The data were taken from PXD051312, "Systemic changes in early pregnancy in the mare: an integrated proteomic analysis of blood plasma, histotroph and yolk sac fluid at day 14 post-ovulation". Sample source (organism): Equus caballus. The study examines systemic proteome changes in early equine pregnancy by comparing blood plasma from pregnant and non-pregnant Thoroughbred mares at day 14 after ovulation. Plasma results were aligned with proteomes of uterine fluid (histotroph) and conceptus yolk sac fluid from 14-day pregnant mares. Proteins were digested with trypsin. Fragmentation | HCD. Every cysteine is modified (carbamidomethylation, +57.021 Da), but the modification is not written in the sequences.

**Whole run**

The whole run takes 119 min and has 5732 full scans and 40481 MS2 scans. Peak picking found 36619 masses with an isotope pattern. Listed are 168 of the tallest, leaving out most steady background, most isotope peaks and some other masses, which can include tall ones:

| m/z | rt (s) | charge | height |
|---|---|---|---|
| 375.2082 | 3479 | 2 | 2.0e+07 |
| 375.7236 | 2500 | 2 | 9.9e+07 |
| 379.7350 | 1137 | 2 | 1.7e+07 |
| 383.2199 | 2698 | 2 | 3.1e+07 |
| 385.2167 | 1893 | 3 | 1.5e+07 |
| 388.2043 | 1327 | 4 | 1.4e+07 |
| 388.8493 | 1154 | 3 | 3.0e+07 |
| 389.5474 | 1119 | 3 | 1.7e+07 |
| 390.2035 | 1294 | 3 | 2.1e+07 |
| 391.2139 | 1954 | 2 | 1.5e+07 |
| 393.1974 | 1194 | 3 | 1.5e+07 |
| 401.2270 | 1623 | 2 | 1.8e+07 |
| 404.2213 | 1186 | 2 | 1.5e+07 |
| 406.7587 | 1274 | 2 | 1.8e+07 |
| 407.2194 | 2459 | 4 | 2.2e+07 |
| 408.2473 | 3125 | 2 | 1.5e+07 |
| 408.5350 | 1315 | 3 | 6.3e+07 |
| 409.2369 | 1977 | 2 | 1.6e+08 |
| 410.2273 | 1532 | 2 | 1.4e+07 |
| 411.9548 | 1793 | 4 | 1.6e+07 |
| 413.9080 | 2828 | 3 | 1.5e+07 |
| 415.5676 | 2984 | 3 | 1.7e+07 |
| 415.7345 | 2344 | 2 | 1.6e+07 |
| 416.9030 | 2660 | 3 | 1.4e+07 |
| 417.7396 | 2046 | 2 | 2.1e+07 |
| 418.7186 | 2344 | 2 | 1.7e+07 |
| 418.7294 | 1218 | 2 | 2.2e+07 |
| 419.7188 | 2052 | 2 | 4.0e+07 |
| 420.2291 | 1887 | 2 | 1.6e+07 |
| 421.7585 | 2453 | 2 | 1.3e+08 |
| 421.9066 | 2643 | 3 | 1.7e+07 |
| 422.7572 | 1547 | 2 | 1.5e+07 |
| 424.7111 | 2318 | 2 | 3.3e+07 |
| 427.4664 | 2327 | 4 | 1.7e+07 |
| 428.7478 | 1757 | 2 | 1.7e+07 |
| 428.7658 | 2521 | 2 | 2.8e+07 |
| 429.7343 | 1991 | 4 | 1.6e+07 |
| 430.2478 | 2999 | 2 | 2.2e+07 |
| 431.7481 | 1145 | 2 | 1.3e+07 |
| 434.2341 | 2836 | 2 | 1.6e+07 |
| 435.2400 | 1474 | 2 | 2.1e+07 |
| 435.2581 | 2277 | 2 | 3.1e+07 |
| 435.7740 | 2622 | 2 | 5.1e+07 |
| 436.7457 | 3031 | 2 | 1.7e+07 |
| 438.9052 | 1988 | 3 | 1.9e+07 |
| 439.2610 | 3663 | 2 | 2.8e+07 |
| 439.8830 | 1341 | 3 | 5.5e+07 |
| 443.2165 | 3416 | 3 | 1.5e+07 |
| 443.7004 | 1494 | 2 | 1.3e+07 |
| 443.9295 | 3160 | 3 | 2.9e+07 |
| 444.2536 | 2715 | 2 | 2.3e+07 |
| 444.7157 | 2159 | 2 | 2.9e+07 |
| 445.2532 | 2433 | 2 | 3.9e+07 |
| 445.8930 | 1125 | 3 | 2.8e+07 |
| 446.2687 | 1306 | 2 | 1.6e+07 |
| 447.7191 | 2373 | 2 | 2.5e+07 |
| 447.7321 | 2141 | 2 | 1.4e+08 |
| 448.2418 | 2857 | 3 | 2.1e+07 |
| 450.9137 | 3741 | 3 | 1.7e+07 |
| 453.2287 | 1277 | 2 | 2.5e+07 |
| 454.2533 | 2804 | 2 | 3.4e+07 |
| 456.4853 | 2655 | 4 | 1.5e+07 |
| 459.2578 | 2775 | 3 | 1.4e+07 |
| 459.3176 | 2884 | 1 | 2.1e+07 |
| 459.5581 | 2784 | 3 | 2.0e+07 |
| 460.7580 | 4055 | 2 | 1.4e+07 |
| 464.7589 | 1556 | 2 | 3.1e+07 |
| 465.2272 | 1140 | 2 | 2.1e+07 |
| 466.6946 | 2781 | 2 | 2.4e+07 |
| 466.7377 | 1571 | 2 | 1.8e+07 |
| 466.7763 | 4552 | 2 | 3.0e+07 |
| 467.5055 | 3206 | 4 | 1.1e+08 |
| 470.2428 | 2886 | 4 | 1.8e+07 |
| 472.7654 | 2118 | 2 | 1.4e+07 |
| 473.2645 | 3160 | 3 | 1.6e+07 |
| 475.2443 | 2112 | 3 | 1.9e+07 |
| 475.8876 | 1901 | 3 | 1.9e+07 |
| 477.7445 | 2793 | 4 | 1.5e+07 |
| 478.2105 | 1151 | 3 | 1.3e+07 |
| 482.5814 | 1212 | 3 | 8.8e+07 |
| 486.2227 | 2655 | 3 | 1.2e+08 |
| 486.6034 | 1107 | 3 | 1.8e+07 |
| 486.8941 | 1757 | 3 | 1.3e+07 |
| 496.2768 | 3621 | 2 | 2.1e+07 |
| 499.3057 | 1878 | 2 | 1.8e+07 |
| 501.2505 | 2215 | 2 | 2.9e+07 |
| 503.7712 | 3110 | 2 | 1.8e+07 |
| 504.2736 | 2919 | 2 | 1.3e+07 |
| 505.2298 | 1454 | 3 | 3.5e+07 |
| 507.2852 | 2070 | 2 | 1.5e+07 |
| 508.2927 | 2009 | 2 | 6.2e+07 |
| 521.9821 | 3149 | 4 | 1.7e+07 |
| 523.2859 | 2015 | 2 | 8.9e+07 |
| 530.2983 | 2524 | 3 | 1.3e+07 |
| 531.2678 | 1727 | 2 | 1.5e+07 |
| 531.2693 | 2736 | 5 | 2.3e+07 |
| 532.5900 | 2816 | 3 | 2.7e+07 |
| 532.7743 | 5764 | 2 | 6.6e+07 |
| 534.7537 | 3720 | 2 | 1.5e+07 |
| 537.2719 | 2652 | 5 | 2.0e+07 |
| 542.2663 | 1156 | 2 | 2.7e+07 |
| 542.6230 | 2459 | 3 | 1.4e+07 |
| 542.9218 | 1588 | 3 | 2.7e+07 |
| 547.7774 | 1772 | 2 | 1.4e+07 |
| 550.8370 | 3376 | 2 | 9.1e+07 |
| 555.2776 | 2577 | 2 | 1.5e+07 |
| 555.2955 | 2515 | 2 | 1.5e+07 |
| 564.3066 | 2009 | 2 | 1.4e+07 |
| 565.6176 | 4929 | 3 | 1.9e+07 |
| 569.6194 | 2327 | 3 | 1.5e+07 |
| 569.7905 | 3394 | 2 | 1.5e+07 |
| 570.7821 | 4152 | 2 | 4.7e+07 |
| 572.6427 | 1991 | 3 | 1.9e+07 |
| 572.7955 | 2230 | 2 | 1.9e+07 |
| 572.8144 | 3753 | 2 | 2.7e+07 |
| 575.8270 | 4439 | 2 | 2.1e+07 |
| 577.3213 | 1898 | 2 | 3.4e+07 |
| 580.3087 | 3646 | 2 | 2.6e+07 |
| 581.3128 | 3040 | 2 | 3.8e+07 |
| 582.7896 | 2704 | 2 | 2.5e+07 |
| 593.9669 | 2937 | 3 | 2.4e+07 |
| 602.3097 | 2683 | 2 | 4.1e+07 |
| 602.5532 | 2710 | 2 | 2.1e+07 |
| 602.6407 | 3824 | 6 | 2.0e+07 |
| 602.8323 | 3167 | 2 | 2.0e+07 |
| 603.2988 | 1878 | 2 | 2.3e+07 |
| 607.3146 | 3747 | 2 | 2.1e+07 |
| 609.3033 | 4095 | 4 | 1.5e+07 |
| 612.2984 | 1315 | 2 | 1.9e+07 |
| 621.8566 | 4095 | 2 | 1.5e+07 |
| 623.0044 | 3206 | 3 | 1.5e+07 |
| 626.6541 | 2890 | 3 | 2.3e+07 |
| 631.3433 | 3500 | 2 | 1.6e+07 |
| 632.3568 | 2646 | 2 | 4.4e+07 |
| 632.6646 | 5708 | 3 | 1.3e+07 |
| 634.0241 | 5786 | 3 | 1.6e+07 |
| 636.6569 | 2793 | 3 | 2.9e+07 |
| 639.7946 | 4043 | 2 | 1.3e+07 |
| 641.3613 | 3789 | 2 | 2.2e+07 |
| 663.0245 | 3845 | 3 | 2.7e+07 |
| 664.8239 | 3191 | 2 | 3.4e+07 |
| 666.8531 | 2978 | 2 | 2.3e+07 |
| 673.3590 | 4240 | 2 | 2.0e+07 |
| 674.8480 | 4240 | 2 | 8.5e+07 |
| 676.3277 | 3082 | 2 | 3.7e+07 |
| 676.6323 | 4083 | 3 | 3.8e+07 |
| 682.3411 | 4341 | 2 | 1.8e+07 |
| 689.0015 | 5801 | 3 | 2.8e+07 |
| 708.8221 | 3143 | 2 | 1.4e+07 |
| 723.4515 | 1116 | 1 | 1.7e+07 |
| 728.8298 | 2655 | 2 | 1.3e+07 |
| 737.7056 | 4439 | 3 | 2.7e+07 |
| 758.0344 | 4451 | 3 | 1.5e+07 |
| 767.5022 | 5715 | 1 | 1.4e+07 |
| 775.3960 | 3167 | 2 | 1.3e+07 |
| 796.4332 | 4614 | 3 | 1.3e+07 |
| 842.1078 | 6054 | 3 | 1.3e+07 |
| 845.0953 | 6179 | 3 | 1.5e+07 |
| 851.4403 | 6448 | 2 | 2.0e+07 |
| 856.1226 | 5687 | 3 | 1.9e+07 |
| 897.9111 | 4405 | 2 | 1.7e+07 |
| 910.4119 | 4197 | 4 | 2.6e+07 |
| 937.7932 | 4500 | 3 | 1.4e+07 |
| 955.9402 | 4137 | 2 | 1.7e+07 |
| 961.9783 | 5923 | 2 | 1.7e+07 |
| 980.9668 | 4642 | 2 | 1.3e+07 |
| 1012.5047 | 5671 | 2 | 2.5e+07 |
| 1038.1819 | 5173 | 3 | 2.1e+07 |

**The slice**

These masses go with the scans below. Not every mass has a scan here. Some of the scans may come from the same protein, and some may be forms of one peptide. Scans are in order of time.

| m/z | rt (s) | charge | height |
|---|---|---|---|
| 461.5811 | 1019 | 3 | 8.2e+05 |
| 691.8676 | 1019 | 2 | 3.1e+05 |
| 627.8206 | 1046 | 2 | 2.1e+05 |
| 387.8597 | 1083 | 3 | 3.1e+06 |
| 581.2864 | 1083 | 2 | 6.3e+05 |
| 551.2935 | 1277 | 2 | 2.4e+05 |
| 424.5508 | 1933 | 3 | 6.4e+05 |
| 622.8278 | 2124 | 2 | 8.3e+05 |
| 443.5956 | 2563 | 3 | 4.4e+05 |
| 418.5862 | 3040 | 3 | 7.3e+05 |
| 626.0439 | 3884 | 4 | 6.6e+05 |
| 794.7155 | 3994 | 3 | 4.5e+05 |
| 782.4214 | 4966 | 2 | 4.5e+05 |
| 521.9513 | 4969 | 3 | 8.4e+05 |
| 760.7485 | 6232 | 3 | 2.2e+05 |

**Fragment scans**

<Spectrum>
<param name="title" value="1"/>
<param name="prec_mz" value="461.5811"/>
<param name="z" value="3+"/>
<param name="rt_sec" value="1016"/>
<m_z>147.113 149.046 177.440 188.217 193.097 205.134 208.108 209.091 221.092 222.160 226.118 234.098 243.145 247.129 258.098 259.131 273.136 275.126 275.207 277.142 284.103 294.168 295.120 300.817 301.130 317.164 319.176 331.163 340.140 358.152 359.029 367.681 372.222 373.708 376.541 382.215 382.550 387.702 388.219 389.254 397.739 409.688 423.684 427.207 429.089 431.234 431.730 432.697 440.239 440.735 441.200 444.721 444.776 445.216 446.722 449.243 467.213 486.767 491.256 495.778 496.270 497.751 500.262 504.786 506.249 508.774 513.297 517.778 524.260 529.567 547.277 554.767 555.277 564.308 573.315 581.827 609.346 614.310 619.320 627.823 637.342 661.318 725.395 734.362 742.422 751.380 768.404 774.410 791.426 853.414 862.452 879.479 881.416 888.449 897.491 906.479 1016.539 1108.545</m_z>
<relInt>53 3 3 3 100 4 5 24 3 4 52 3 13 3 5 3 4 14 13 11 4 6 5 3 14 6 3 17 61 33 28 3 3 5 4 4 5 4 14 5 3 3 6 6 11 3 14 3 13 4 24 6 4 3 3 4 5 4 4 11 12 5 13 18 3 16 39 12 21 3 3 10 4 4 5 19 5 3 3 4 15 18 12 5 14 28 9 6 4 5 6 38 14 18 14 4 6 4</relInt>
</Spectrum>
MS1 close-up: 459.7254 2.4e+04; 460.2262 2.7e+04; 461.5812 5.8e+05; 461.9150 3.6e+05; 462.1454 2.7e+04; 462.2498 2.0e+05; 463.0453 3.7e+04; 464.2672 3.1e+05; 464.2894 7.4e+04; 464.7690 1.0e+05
Possible identities:
1) GYHHRTEINKK (85%)
2) GYHHRTELNKK (15%)
Mass alone cannot separate the I and L versions.
From: Large ribosomal subunit protein uL3 (RPL3, F6UUX5)
Peak labels for the leading candidate: 147.113 [y1] | 193.097 [a2] | 221.092 [b2] | 275.207 [y2] | 340.140 [b3-H2O] | 358.152 [b3] | 367.681 [b6-H2O 2+] | 372.222 [y3-NH3] | 388.219 [y9 3+] | 389.254 [y3] | 432.697 [b7-NH3 2+] | 441.200 [b7 2+] | 497.751 [b8 2+] | 504.786 [y8-NH3 2+] | 513.297 [y8 2+] | 524.260 [internal-HRTE] | 554.767 [b9 2+] | 573.315 [y9-NH3 2+] | 581.827 [y9 2+] | 734.362 [b6-H2O] | 853.414 [a7] | 881.416 [b7] | 1108.545 [b9]

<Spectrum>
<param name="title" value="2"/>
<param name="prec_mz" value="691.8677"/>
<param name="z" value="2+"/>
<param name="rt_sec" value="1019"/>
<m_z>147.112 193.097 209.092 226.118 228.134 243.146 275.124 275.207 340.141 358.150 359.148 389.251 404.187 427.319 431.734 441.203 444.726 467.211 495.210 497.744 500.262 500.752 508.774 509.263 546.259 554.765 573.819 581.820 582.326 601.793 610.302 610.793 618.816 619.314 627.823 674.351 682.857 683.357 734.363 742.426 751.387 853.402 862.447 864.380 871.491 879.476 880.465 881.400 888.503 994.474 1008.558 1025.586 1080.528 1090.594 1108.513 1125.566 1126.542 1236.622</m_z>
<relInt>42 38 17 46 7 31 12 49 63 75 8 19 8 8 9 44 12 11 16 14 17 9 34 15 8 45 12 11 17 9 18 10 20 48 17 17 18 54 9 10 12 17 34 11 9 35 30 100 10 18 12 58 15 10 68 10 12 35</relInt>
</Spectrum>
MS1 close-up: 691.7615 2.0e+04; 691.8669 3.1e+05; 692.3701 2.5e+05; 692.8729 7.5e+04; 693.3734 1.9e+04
The same neutral mass as scan 1, at another charge and at about the same time. Recurring here: scan 1's b7, b7 2+, b8 2+, b9 2+, y1, y2, y3 and y9 2+.
Possible identities:
1) GYHHRTEINKK (85%)
2) GYHHRTELNKK (15%)
Mass alone cannot separate the I and L versions.
From: Large ribosomal subunit protein uL3 (RPL3, F6UUX5)
Peak labels for the leading candidate: 147.112 [y1] | 193.097 [a2] | 228.134 [internal-IN] | 243.146 [internal-NK] | 275.124 [internal-HH] | 275.207 [y2] | 340.141 [b3-H2O] | 358.150 [b3] | 389.251 [y3] | 441.203 [b7 2+] | 467.211 [a4] | 495.210 [b4] | 497.744 [b8 2+] | 546.259 [b9-NH3 2+] | 554.765 [b9 2+] | 581.820 [y9 2+] | 610.302 [b10-NH3 2+] | 618.816 [b10 2+] | 682.857 [parent-H2O 2+] | 683.357 [parent-NH3 2+] | 853.402 [a7] | 864.380 [b7-NH3] | 871.491 [y7-NH3] | 881.400 [b7] | 994.474 [b8] | 1008.558 [y8-NH3] | 1025.586 [y8] | 1080.528 [a9] | 1108.513 [b9] | 1236.622 [b10]

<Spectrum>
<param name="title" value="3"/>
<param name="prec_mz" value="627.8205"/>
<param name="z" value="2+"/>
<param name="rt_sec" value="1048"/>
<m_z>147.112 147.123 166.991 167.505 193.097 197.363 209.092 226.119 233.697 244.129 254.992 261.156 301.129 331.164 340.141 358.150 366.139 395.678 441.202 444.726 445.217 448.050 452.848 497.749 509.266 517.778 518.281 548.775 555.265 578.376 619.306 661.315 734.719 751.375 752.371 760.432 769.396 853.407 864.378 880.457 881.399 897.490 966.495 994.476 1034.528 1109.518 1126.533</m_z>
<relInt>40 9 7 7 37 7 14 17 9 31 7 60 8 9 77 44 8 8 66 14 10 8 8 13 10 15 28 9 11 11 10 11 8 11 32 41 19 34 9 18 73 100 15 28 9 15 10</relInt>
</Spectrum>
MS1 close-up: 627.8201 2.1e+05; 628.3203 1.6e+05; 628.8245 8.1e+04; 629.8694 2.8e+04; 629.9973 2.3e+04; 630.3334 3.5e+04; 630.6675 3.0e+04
Compared with scan 2, this peptide measures about 128.09 Da lighter. The peaks in common include scan 2's b3, b7, b7 2+, b8, b8 2+ and y1. Shifted by that mass, divided by the ion's charge: scan 2's y3 to 261.156 (y2 here), y8 to 897.490 (y7 here), y9 2+ to 517.778 (y8 2+ here).
Possible identities:
1) GYHHRTEINK (85%)
2) GYHHRTELNK (15%)
Mass alone cannot separate the I and L versions.
From: Large ribosomal subunit protein uL3 (RPL3, F6UUX5)
Peak labels for the leading candidate: 147.112 [y1] | 193.097 [a2] | 244.129 [y2-NH3] | 261.156 [y2] | 301.129 [internal-YH] | 340.141 [b3-H2O] | 358.150 [b3] | 441.202 [b7 2+] | 497.749 [b8 2+] | 509.266 [y8-NH3 2+] | 517.778 [y8 2+] | 619.306 [parent-NH3 2+] | 752.371 [b6] | 760.432 [y6] | 853.407 [a7] | 864.378 [b7-NH3] | 880.457 [y7-NH3] | 881.399 [b7] | 897.490 [y7] | 966.495 [a8] | 994.476 [b8]

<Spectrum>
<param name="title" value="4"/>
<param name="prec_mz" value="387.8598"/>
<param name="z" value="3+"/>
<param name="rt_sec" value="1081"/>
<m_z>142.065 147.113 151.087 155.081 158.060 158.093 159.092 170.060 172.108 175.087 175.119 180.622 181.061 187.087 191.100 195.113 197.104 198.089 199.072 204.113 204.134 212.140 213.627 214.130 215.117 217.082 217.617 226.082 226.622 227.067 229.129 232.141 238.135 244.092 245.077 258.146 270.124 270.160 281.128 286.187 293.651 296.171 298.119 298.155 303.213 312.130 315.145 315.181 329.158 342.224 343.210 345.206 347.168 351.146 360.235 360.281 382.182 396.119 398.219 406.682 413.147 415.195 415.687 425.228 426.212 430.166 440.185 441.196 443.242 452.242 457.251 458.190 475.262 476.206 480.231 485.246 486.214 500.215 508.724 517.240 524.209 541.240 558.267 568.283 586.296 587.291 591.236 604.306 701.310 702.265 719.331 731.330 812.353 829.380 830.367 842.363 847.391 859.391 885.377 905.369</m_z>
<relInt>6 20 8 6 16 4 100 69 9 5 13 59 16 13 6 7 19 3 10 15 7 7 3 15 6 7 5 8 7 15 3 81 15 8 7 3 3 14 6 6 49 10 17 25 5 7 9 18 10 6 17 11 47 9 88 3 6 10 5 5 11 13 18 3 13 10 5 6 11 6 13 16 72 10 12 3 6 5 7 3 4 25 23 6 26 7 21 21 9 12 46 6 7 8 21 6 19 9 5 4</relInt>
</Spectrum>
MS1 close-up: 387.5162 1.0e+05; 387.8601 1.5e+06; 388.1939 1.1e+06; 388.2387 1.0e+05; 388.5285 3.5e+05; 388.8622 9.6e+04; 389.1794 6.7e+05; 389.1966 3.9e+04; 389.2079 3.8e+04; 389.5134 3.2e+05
Possible identities:
1) KWQDEDGRK (99%)
From: Large ribosomal subunit protein uL3 (RPL3, F6UUX5)
Peak labels: 147.113 [y1] | 158.093 [b2 2+] | 159.092 [Imm-W] | 172.108 [y3-NH3 2+] | 180.622 [y3 2+] | 214.130 [internal-GR] | 217.082 [internal-DE-CO] | 227.067 [internal-DE-H2O] | 229.129 [y4-H2O 2+] | 238.135 [y4 2+] | 244.092 [internal-QD] | 245.077 [internal-DE] | 286.187 [y2-NH3] | 293.651 [y5-H2O 2+] | 298.155 [b2-NH3] | 303.213 [y2] | 315.145 [internal-WQ] | 315.181 [b2] | 329.158 [internal-DGR] | 342.224 [y3-H2O] | 343.210 [y3-NH3] | 360.235 [y3] | 382.182 [parent-NH3 3+] | 415.195 [y7-H2O 2+] | 415.687 [y7-NH3 2+] | 425.228 [b3-H2O] | 426.212 [b3-NH3] | 443.242 [b3] | 457.251 [y4-H2O] | 475.262 [y4] | 508.724 [y8-NH3 2+] | 517.240 [y8 2+] | 541.240 [b4-NH3] | 558.267 [b4] | 586.296 [y5-H2O] | 604.306 [y5] | 719.331 [y6] | 829.380 [y7-H2O] | 830.367 [y7-NH3] | 847.391 [y7]

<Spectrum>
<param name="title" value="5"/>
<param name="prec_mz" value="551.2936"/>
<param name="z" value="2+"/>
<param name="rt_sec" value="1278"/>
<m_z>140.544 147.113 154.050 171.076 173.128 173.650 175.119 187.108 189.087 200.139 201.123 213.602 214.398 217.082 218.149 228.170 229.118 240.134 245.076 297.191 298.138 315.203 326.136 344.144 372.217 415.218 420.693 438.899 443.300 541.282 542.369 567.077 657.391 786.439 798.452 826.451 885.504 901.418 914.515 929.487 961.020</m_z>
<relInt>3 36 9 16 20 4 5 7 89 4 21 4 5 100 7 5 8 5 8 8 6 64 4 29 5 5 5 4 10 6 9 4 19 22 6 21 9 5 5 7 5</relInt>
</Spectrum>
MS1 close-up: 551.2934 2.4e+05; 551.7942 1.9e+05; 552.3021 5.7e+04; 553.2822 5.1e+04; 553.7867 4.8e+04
Possible identities:
1) SEVEDVKPAK (99%)
From: NADH dehydrogenase [ubiquinone] 1 alpha subcomplex subunit 9, mitochondrial (K9K273)
Peak labels: 147.113 [y1] | 189.087 [a2] | 200.139 [y2-H2O] | 201.123 [y2-NH3] | 217.082 [b2] | 218.149 [y2] | 228.170 [internal-VK] | 229.118 [internal-EV] | 245.076 [internal-ED] | 297.191 [y3-H2O] | 298.138 [b3-H2O] | 315.203 [y3] | 326.136 [internal-VED-H2O] | 344.144 [internal-VED] | 443.300 [y4] | 542.369 [y5] | 657.391 [y6] | 786.439 [y7] | 885.504 [y8]

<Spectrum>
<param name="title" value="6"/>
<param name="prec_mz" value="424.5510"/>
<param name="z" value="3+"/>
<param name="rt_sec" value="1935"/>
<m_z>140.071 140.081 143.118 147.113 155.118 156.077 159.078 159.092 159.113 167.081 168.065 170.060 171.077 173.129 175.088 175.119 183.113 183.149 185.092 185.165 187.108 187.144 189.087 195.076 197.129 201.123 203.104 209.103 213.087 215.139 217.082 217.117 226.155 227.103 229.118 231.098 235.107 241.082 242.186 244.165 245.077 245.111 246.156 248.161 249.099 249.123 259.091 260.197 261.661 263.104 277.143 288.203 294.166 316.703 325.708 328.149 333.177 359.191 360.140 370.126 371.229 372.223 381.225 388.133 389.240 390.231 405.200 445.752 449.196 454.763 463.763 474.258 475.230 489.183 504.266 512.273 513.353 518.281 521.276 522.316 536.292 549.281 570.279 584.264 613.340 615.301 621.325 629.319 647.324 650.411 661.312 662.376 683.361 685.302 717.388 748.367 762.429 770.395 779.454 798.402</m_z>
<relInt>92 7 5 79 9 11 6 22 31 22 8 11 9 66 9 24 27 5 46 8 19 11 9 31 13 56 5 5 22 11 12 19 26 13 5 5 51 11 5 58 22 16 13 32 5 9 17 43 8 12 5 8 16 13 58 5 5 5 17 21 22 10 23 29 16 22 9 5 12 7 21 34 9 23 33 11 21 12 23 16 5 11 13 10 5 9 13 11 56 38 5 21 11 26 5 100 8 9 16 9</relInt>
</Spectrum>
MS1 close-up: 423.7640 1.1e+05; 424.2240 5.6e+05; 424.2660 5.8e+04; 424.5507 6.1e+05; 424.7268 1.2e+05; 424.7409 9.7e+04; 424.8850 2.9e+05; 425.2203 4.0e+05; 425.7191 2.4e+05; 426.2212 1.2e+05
Possible identities:
1) ETDFEHRIPK (99%)
From: ATP-dependent 6-phosphofructokinase (PFKP, A0A3Q2H4G7)
Peak labels: 147.113 [y1] | 203.104 [a2] | 213.087 [b2-H2O] | 226.155 [y2-H2O] | 231.098 [b2] | 244.165 [y2] | 325.708 [y5 2+] | 381.225 [y6-H2O 2+] | 390.231 [y6 2+] | 449.196 [b7-H2O 2+] | 454.763 [y7-H2O 2+] | 463.763 [y7 2+] | 512.273 [y8-H2O 2+] | 513.353 [y4] | 521.276 [y8 2+] | 536.292 [internal-EHRI] | 570.279 [internal-FEHR] | 650.411 [y5] | 762.429 [y6-NH3] | 779.454 [y6]

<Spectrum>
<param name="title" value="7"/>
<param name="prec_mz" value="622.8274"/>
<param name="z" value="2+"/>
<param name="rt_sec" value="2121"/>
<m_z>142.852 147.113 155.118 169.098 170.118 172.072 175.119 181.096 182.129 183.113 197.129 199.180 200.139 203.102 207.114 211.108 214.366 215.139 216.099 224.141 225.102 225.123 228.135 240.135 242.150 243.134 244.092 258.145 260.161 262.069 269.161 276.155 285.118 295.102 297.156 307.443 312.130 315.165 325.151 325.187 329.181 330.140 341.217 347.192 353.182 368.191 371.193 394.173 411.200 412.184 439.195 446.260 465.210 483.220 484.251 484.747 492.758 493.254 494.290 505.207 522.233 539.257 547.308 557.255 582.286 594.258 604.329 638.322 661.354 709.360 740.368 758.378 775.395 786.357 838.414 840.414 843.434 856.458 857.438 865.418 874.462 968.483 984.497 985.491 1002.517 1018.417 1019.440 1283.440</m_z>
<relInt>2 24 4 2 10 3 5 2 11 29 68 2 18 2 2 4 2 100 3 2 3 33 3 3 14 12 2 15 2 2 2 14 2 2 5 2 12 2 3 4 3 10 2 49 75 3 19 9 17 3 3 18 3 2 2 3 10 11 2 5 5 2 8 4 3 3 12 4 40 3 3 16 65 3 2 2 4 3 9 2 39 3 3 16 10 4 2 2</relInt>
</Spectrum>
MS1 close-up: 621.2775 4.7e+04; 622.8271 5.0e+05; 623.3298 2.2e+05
Possible identities:
1) EIQVNGGTVAEK (99%)
From: Large ribosomal subunit protein uL3 (RPL3, F6UUX5)
Peak labels: 147.113 [y1] | 172.072 [internal-NG] | 200.139 [internal-QV-CO] | 215.139 [a2] | 216.099 [internal-GGT] | 225.123 [b2-H2O] | 228.135 [internal-QV] | 242.150 [internal-IQ] | 243.134 [b2] | 258.145 [y2-H2O] | 276.155 [y2] | 315.165 [internal-GGTV] | 329.181 [y3-H2O] | 330.140 [internal-NGGT] | 341.217 [internal-IQV] | 347.192 [y3] | 353.182 [b3-H2O] | 371.193 [b3] | 446.260 [y4] | 492.758 [y10-H2O 2+] | 493.254 [y10-NH3 2+] | 547.308 [y5] | 604.329 [y6] | 661.354 [y7] | 775.395 [y8] | 856.458 [y9-H2O] | 857.438 [y9-NH3] | 874.462 [y9] | 985.491 [y10-NH3] | 1002.517 [y10]

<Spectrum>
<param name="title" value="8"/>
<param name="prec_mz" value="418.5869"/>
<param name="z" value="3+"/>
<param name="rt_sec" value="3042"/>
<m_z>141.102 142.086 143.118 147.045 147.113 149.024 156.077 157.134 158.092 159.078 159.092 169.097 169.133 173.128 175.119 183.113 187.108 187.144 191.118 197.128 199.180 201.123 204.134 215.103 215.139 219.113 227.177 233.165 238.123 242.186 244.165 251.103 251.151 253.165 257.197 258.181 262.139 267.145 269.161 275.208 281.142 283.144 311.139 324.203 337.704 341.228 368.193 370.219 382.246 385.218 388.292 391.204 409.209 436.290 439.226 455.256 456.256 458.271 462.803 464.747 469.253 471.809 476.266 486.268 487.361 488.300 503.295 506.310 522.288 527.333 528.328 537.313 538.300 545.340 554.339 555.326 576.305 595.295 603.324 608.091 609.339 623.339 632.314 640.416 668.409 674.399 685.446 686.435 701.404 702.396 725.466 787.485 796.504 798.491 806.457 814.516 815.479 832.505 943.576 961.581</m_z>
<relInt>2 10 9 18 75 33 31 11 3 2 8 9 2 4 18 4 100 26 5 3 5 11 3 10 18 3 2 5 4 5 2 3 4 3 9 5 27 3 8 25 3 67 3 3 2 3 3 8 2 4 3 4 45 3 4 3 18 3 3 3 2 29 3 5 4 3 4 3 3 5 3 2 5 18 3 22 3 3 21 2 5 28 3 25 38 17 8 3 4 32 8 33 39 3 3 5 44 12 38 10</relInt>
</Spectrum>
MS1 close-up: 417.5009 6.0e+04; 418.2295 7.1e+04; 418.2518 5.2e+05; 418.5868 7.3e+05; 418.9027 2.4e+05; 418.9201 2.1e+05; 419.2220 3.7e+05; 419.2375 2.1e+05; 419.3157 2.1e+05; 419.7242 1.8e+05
Possible identities: none found

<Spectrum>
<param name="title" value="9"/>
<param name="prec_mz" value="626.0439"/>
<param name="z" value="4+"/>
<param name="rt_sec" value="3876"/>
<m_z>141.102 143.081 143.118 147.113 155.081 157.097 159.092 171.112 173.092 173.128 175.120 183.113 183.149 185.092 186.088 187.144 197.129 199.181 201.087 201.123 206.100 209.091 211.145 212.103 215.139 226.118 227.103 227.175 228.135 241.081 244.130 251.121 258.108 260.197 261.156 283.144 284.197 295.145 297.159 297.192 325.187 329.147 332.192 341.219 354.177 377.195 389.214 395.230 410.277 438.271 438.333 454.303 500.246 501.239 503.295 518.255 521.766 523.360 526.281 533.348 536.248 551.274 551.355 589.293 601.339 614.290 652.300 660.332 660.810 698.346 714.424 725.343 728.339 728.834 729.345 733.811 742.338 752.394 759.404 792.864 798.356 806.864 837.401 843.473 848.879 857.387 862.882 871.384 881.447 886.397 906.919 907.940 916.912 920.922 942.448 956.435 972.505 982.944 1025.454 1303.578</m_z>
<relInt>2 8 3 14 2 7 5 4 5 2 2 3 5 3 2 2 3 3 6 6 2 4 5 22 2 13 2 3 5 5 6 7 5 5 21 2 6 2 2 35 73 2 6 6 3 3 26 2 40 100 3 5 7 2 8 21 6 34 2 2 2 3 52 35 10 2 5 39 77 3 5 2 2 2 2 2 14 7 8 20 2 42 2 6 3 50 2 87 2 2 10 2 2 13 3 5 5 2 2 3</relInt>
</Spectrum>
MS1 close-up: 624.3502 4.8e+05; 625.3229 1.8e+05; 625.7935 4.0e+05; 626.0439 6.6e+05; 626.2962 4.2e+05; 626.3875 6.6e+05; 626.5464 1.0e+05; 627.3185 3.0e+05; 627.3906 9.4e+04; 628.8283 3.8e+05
Possible identities:
1) YGRNFFTRYDYEEVAAEGANK picked at isotope +1 (99%)
From: Phosphoglucomutase-1 (PGM1, A0A5F5PI91)
Peak labels: 143.081 [internal-AA] | 143.118 [internal-VA-CO] | 147.113 [y1] | 171.112 [internal-VA] | 173.092 [internal-AE-CO] | 186.088 [internal-AN] | 201.087 [internal-AE] | 244.130 [y2-NH3] | 251.121 [y5-NH3 2+] | 258.108 [internal-AEG] | 261.156 [y2] | 295.145 [y6 2+] | 329.147 [internal-AAEG] | 332.192 [y3] | 377.195 [b3] | 389.214 [y4] | 500.246 [y5-H2O] | 501.239 [y5-NH3] | 518.255 [y5] | 521.766 [b8 2+] | 536.248 [internal-TRYD] | 589.293 [y6] | 614.290 [b14 3+] | 652.300 [b10-NH3 2+] | 660.332 [y7] | 660.810 [b10 2+] | 742.338 [b11 2+] | 759.404 [y8] | 798.356 [b12-NH3 2+] | 806.864 [b12 2+] | 862.882 [b13-NH3 2+] | 871.384 [b13 2+] | 920.922 [b14 2+] | 956.435 [b15 2+] | 982.944 [b16-H2O 2+] | 1303.578 [b10-NH3]

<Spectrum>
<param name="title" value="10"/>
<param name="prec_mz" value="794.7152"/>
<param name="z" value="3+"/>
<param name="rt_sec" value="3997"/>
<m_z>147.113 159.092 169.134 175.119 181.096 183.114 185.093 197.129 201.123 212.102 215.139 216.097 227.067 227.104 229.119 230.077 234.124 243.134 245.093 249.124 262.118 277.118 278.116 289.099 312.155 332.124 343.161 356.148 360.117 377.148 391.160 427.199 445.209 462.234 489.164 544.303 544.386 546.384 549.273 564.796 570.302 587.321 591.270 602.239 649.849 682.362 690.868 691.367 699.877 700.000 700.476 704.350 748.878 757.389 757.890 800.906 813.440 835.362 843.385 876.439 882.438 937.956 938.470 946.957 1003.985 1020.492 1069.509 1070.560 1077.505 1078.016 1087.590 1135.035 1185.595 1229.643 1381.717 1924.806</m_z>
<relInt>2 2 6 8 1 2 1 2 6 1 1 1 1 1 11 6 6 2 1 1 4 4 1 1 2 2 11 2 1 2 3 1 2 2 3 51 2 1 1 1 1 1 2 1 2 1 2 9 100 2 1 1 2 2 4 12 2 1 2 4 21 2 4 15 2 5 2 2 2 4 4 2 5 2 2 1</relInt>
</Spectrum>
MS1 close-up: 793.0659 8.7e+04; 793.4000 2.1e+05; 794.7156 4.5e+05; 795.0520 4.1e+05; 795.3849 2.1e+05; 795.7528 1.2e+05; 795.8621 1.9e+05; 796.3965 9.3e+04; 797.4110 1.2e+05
Possible identities:
1) IDNFEYSDPVDGSISRNQGLR (99%)
From: Phosphoglucomutase-1 (PGM1, A0A5F5PI91)
Peak labels: 169.134 [internal-PV-CO] | 175.119 [y1] | 197.129 [internal-PV] | 201.123 [a2] | 229.119 [b2] | 230.077 [internal-DN] | 234.124 [internal-NF-CO] | 249.124 [internal-FE-CO] | 262.118 [internal-NF] | 277.118 [internal-FE] | 312.155 [internal-DPV] | 343.161 [b3] | 377.148 [internal-DNF] | 391.160 [internal-NFE] | 544.303 [y10 2+] | 570.302 [y5-NH3] | 587.321 [y5] | 602.239 [b5-NH3] | 690.868 [y13-H2O 2+] | 691.367 [y13-NH3 2+] | 699.877 [y13 2+] | 748.878 [y14-NH3 2+] | 757.389 [y14 2+] | 800.906 [y15 2+] | 813.440 [y7-NH3] | 882.438 [y16 2+] | 937.956 [y17-H2O 2+] | 946.957 [y17 2+] | 1020.492 [y18 2+] | 1070.560 [y10-NH3] | 1077.505 [y19 2+] | 1078.016 [y19 2+ iso1] | 1087.590 [y10] | 1135.035 [y20 2+] | 1185.595 [y11-NH3] | 1381.717 [y13-NH3]

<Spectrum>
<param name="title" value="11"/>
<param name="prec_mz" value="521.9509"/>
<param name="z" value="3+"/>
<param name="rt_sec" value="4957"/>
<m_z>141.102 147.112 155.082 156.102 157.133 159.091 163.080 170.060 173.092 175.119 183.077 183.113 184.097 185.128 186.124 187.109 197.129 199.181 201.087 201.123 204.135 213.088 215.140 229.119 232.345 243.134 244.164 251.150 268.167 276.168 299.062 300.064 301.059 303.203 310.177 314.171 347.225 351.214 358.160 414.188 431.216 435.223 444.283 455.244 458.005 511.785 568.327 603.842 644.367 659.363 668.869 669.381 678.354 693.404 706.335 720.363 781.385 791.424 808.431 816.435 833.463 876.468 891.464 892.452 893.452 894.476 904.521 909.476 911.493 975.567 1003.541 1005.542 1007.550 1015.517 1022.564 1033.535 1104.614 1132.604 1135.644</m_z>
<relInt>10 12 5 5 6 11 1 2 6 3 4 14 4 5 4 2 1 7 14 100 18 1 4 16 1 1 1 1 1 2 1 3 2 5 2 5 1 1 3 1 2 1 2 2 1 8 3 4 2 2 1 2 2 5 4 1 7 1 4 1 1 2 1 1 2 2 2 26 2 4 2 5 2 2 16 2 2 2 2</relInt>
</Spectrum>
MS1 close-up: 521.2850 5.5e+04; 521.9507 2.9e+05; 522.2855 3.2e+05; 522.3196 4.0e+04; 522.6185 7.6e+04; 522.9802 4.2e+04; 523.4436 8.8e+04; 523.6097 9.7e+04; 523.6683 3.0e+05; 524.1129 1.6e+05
Possible identities:
1) DLEALITDRSFVGK (99%)
From: Phosphoglucomutase-1 (PGM1, A0A5F5PI91)
Peak labels: 147.112 [y1] | 157.133 [internal-AL-CO] | 173.092 [internal-EA-CO] | 183.077 [internal-EA-H2O] | 185.128 [internal-AL] | 186.124 [y2-H2O] | 187.109 [y2-NH3] | 197.129 [internal-IT-H2O] | 201.087 [internal-EA] | 201.123 [a2] | 204.135 [y2] | 215.140 [internal-IT] | 229.119 [b2] | 243.134 [internal-LE] | 303.203 [y3] | 314.171 [internal-LEA] | 358.160 [b3] | 455.244 [y8 2+] | 511.785 [y9 2+] | 568.327 [y10 2+] | 603.842 [y11 2+] | 659.363 [y12-H2O 2+] | 693.404 [y6] | 808.431 [y7] | 891.464 [y8-H2O] | 892.452 [y8-NH3] | 909.476 [y8] | 1005.542 [y9-NH3] | 1022.564 [y9] | 1135.644 [y10]

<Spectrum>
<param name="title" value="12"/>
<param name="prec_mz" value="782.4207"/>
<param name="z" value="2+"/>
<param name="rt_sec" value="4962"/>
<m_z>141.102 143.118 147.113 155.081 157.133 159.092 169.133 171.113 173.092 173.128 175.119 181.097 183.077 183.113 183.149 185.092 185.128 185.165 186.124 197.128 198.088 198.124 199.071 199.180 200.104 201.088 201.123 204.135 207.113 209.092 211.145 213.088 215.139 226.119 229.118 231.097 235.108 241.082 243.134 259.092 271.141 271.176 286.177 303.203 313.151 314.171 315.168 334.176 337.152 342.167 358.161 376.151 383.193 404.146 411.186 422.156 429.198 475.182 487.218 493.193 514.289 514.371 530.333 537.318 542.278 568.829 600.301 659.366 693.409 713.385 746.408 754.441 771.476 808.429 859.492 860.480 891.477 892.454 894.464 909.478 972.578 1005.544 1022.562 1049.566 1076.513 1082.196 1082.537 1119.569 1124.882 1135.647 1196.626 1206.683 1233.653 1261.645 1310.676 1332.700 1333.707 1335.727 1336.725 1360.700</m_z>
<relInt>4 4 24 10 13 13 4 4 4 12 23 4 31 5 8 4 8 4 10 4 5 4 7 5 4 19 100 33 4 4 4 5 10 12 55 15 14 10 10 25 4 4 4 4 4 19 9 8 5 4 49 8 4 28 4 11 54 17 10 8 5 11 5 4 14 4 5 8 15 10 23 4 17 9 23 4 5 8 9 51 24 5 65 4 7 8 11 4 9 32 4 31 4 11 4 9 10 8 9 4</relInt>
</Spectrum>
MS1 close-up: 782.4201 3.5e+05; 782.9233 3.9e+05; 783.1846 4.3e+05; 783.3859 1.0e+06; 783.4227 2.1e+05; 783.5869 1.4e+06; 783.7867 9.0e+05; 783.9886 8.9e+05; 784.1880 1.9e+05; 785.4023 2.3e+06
Same neutral mass as scan 11, in a different charge state and at about the same time. Shared peaks include that scan's y1, y2, y3, y6, y7, y8, y9 and y10.
Possible identities:
1) DLEALITDRSFVGK (99%)
From: Phosphoglucomutase-1 (PGM1, A0A5F5PI91)
Peak labels: 147.113 [y1] | 157.133 [internal-AL-CO] | 173.092 [internal-EA-CO] | 183.077 [internal-EA-H2O] | 185.128 [internal-AL] | 186.124 [y2-H2O] | 197.128 [internal-IT-H2O] | 201.088 [internal-EA] | 201.123 [a2] | 204.135 [y2] | 207.113 [internal-SF-CO] | 215.139 [internal-IT] | 229.118 [b2] | 235.108 [internal-SF] | 243.134 [internal-LE] | 286.177 [y3-NH3] | 303.203 [y3] | 314.171 [internal-LEA] | 334.176 [internal-SFV] | 358.161 [b3] | 411.186 [b4-H2O] | 429.198 [b4] | 514.289 [a5] | 542.278 [b5] | 659.366 [y12-H2O 2+] | 693.409 [y6] | 808.429 [y7] | 891.477 [y8-H2O] | 892.454 [y8-NH3] | 909.478 [y8] | 1005.544 [y9-NH3] | 1022.562 [y9] | 1135.647 [y10] | 1206.683 [y11] | 1233.653 [a11] | 1261.645 [b11] | 1335.727 [y12] | 1336.725 [y12 iso1] | 1360.700 [b12]

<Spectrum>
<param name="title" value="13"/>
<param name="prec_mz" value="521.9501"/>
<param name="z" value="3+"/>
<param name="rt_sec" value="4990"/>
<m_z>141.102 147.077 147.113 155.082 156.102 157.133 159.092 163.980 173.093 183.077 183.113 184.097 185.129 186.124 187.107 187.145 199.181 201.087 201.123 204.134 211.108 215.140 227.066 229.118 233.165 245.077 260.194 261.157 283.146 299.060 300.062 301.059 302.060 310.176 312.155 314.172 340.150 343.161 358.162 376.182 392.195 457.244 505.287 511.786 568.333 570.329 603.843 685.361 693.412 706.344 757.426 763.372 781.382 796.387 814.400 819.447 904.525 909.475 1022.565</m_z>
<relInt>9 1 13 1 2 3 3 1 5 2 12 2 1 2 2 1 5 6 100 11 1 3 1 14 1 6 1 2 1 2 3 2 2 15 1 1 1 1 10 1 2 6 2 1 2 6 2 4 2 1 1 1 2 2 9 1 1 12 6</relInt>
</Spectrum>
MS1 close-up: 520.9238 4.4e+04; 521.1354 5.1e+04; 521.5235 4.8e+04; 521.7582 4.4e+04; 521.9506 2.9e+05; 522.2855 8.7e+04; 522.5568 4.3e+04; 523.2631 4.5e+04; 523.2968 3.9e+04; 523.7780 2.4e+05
Same neutral mass as scan 12, at another charge and at about the same time. Shared peaks include scan 12's b2, b3, y1, y2, y6, y8 and y9.
Possible identities:
1) DLEALITDRSFVGK (99%)
From: Phosphoglucomutase-1 (PGM1, A0A5F5PI91)
Peak labels: 147.113 [y1] | 157.133 [internal-AL-CO] | 173.093 [internal-EA-CO] | 183.077 [internal-EA-H2O] | 185.129 [internal-AL] | 186.124 [y2-H2O] | 187.107 [y2-NH3] | 187.145 [internal-IT-CO] | 201.087 [internal-EA] | 201.123 [a2] | 204.134 [y2] | 211.108 [b2-H2O] | 215.140 [internal-IT] | 229.118 [b2] | 314.172 [internal-LEA] | 340.150 [b3-H2O] | 358.162 [b3] | 511.786 [y9 2+] | 568.333 [y10 2+] | 603.843 [y11 2+] | 693.412 [y6] | 909.475 [y8] | 1022.565 [y9]

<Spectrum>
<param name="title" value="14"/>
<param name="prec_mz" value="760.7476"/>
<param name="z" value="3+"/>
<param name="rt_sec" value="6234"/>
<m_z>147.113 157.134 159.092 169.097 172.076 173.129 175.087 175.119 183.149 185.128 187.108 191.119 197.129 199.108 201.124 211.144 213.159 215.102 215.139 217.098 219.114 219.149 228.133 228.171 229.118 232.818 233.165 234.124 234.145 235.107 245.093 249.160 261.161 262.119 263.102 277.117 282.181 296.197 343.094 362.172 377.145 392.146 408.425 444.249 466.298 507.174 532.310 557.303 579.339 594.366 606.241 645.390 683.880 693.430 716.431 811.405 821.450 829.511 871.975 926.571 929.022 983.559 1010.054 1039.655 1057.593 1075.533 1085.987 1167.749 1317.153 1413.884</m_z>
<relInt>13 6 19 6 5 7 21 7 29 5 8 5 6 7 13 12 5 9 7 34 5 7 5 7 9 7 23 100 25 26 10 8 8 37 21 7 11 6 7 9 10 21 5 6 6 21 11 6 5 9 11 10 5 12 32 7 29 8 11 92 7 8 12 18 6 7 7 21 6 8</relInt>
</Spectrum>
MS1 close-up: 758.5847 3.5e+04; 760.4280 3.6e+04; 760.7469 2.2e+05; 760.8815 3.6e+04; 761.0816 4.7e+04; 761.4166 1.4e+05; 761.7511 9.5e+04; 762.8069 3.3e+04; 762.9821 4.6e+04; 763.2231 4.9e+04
Possible identities:
1) NFDFEDVFVKIPLAIAQVSK (99%)
From: NADH dehydrogenase [ubiquinone] 1 alpha subcomplex subunit 9, mitochondrial (K9K273)
Peak labels: 147.113 [y1] | 157.134 [internal-LA-CO] | 169.097 [internal-VS-H2O] | 183.149 [internal-IP-CO] | 185.128 [internal-LA] | 187.108 [internal-VS] | 211.144 [internal-IP] | 215.102 [internal-DV] | 228.133 [internal-QV] | 228.171 [internal-VK] | 234.124 [a2] | 234.145 [y2] | 235.107 [internal-FD-CO] | 245.093 [b2-NH3] | 262.119 [b2] | 263.102 [internal-FD] | 277.117 [internal-FE] | 282.181 [internal-PLA] | 362.172 [internal-DVF] | 377.145 [b3] | 392.146 [internal-DFE] | 444.249 [y4-NH3] | 507.174 [internal-DFED] | 532.310 [y5] | 645.390 [y6] | 716.431 [y7] | 829.511 [y8] | 926.571 [y9] | 1010.054 [y18 2+] | 1039.655 [y10] | 1167.749 [y11] | 1413.884 [y13]

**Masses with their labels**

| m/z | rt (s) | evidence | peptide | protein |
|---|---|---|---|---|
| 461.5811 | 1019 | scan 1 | GYHHRTEINKK | RPL3 |
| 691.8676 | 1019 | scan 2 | GYHHRTEINKK | RPL3 |
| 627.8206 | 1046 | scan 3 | GYHHRTEINK | RPL3 |
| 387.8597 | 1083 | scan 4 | KWQDEDGRK | RPL3 |
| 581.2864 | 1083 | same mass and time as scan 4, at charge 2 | KWQDEDGRK | RPL3 |
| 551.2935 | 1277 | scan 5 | SEVEDVKPAK | NADH dehydrogenase [ubiquinone] 1 alpha subcomplex subunit 9, mitochondrial (K9K273) |
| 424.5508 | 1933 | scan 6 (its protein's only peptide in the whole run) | ETDFEHRIPK | PFKP (rests on one peptide) |
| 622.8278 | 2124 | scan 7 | EIQVNGGTVAEK | RPL3 |
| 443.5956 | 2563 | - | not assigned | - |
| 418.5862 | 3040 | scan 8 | not assigned | - |
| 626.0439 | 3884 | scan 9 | YGRNFFTRYDYEEVAAEGANK picked at isotope +1 | PGM1 |
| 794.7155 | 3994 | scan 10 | IDNFEYSDPVDGSISRNQGLR | PGM1 |
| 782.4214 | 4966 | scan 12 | DLEALITDRSFVGK | PGM1 |
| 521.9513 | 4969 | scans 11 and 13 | DLEALITDRSFVGK | PGM1 |
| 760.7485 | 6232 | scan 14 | NFDFEDVFVKIPLAIAQVSK | NADH dehydrogenase [ubiquinone] 1 alpha subcomplex subunit 9, mitochondrial (K9K273) |

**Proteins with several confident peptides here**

- Scans 1, 2, 3, 4 and 7: 4 peptides of Large ribosomal subunit protein uL3 (RPL3, F6UUX5). These scans cover residues 136-144, 182-193 and 273-283 of its 403 residues.
- Scans 5 and 14: 2 peptides of NADH dehydrogenase [ubiquinone] 1 alpha subcomplex subunit 9, mitochondrial (K9K273). These scans cover residues 138-157 and 364-373 of its 377 residues.
- Scans 9, 10, 11, 12 and 13: 3 peptides of Phosphoglucomutase-1 (PGM1, A0A5F5PI91). These scans cover residues 405-425, 429-442 and 456-476 of its 547 residues.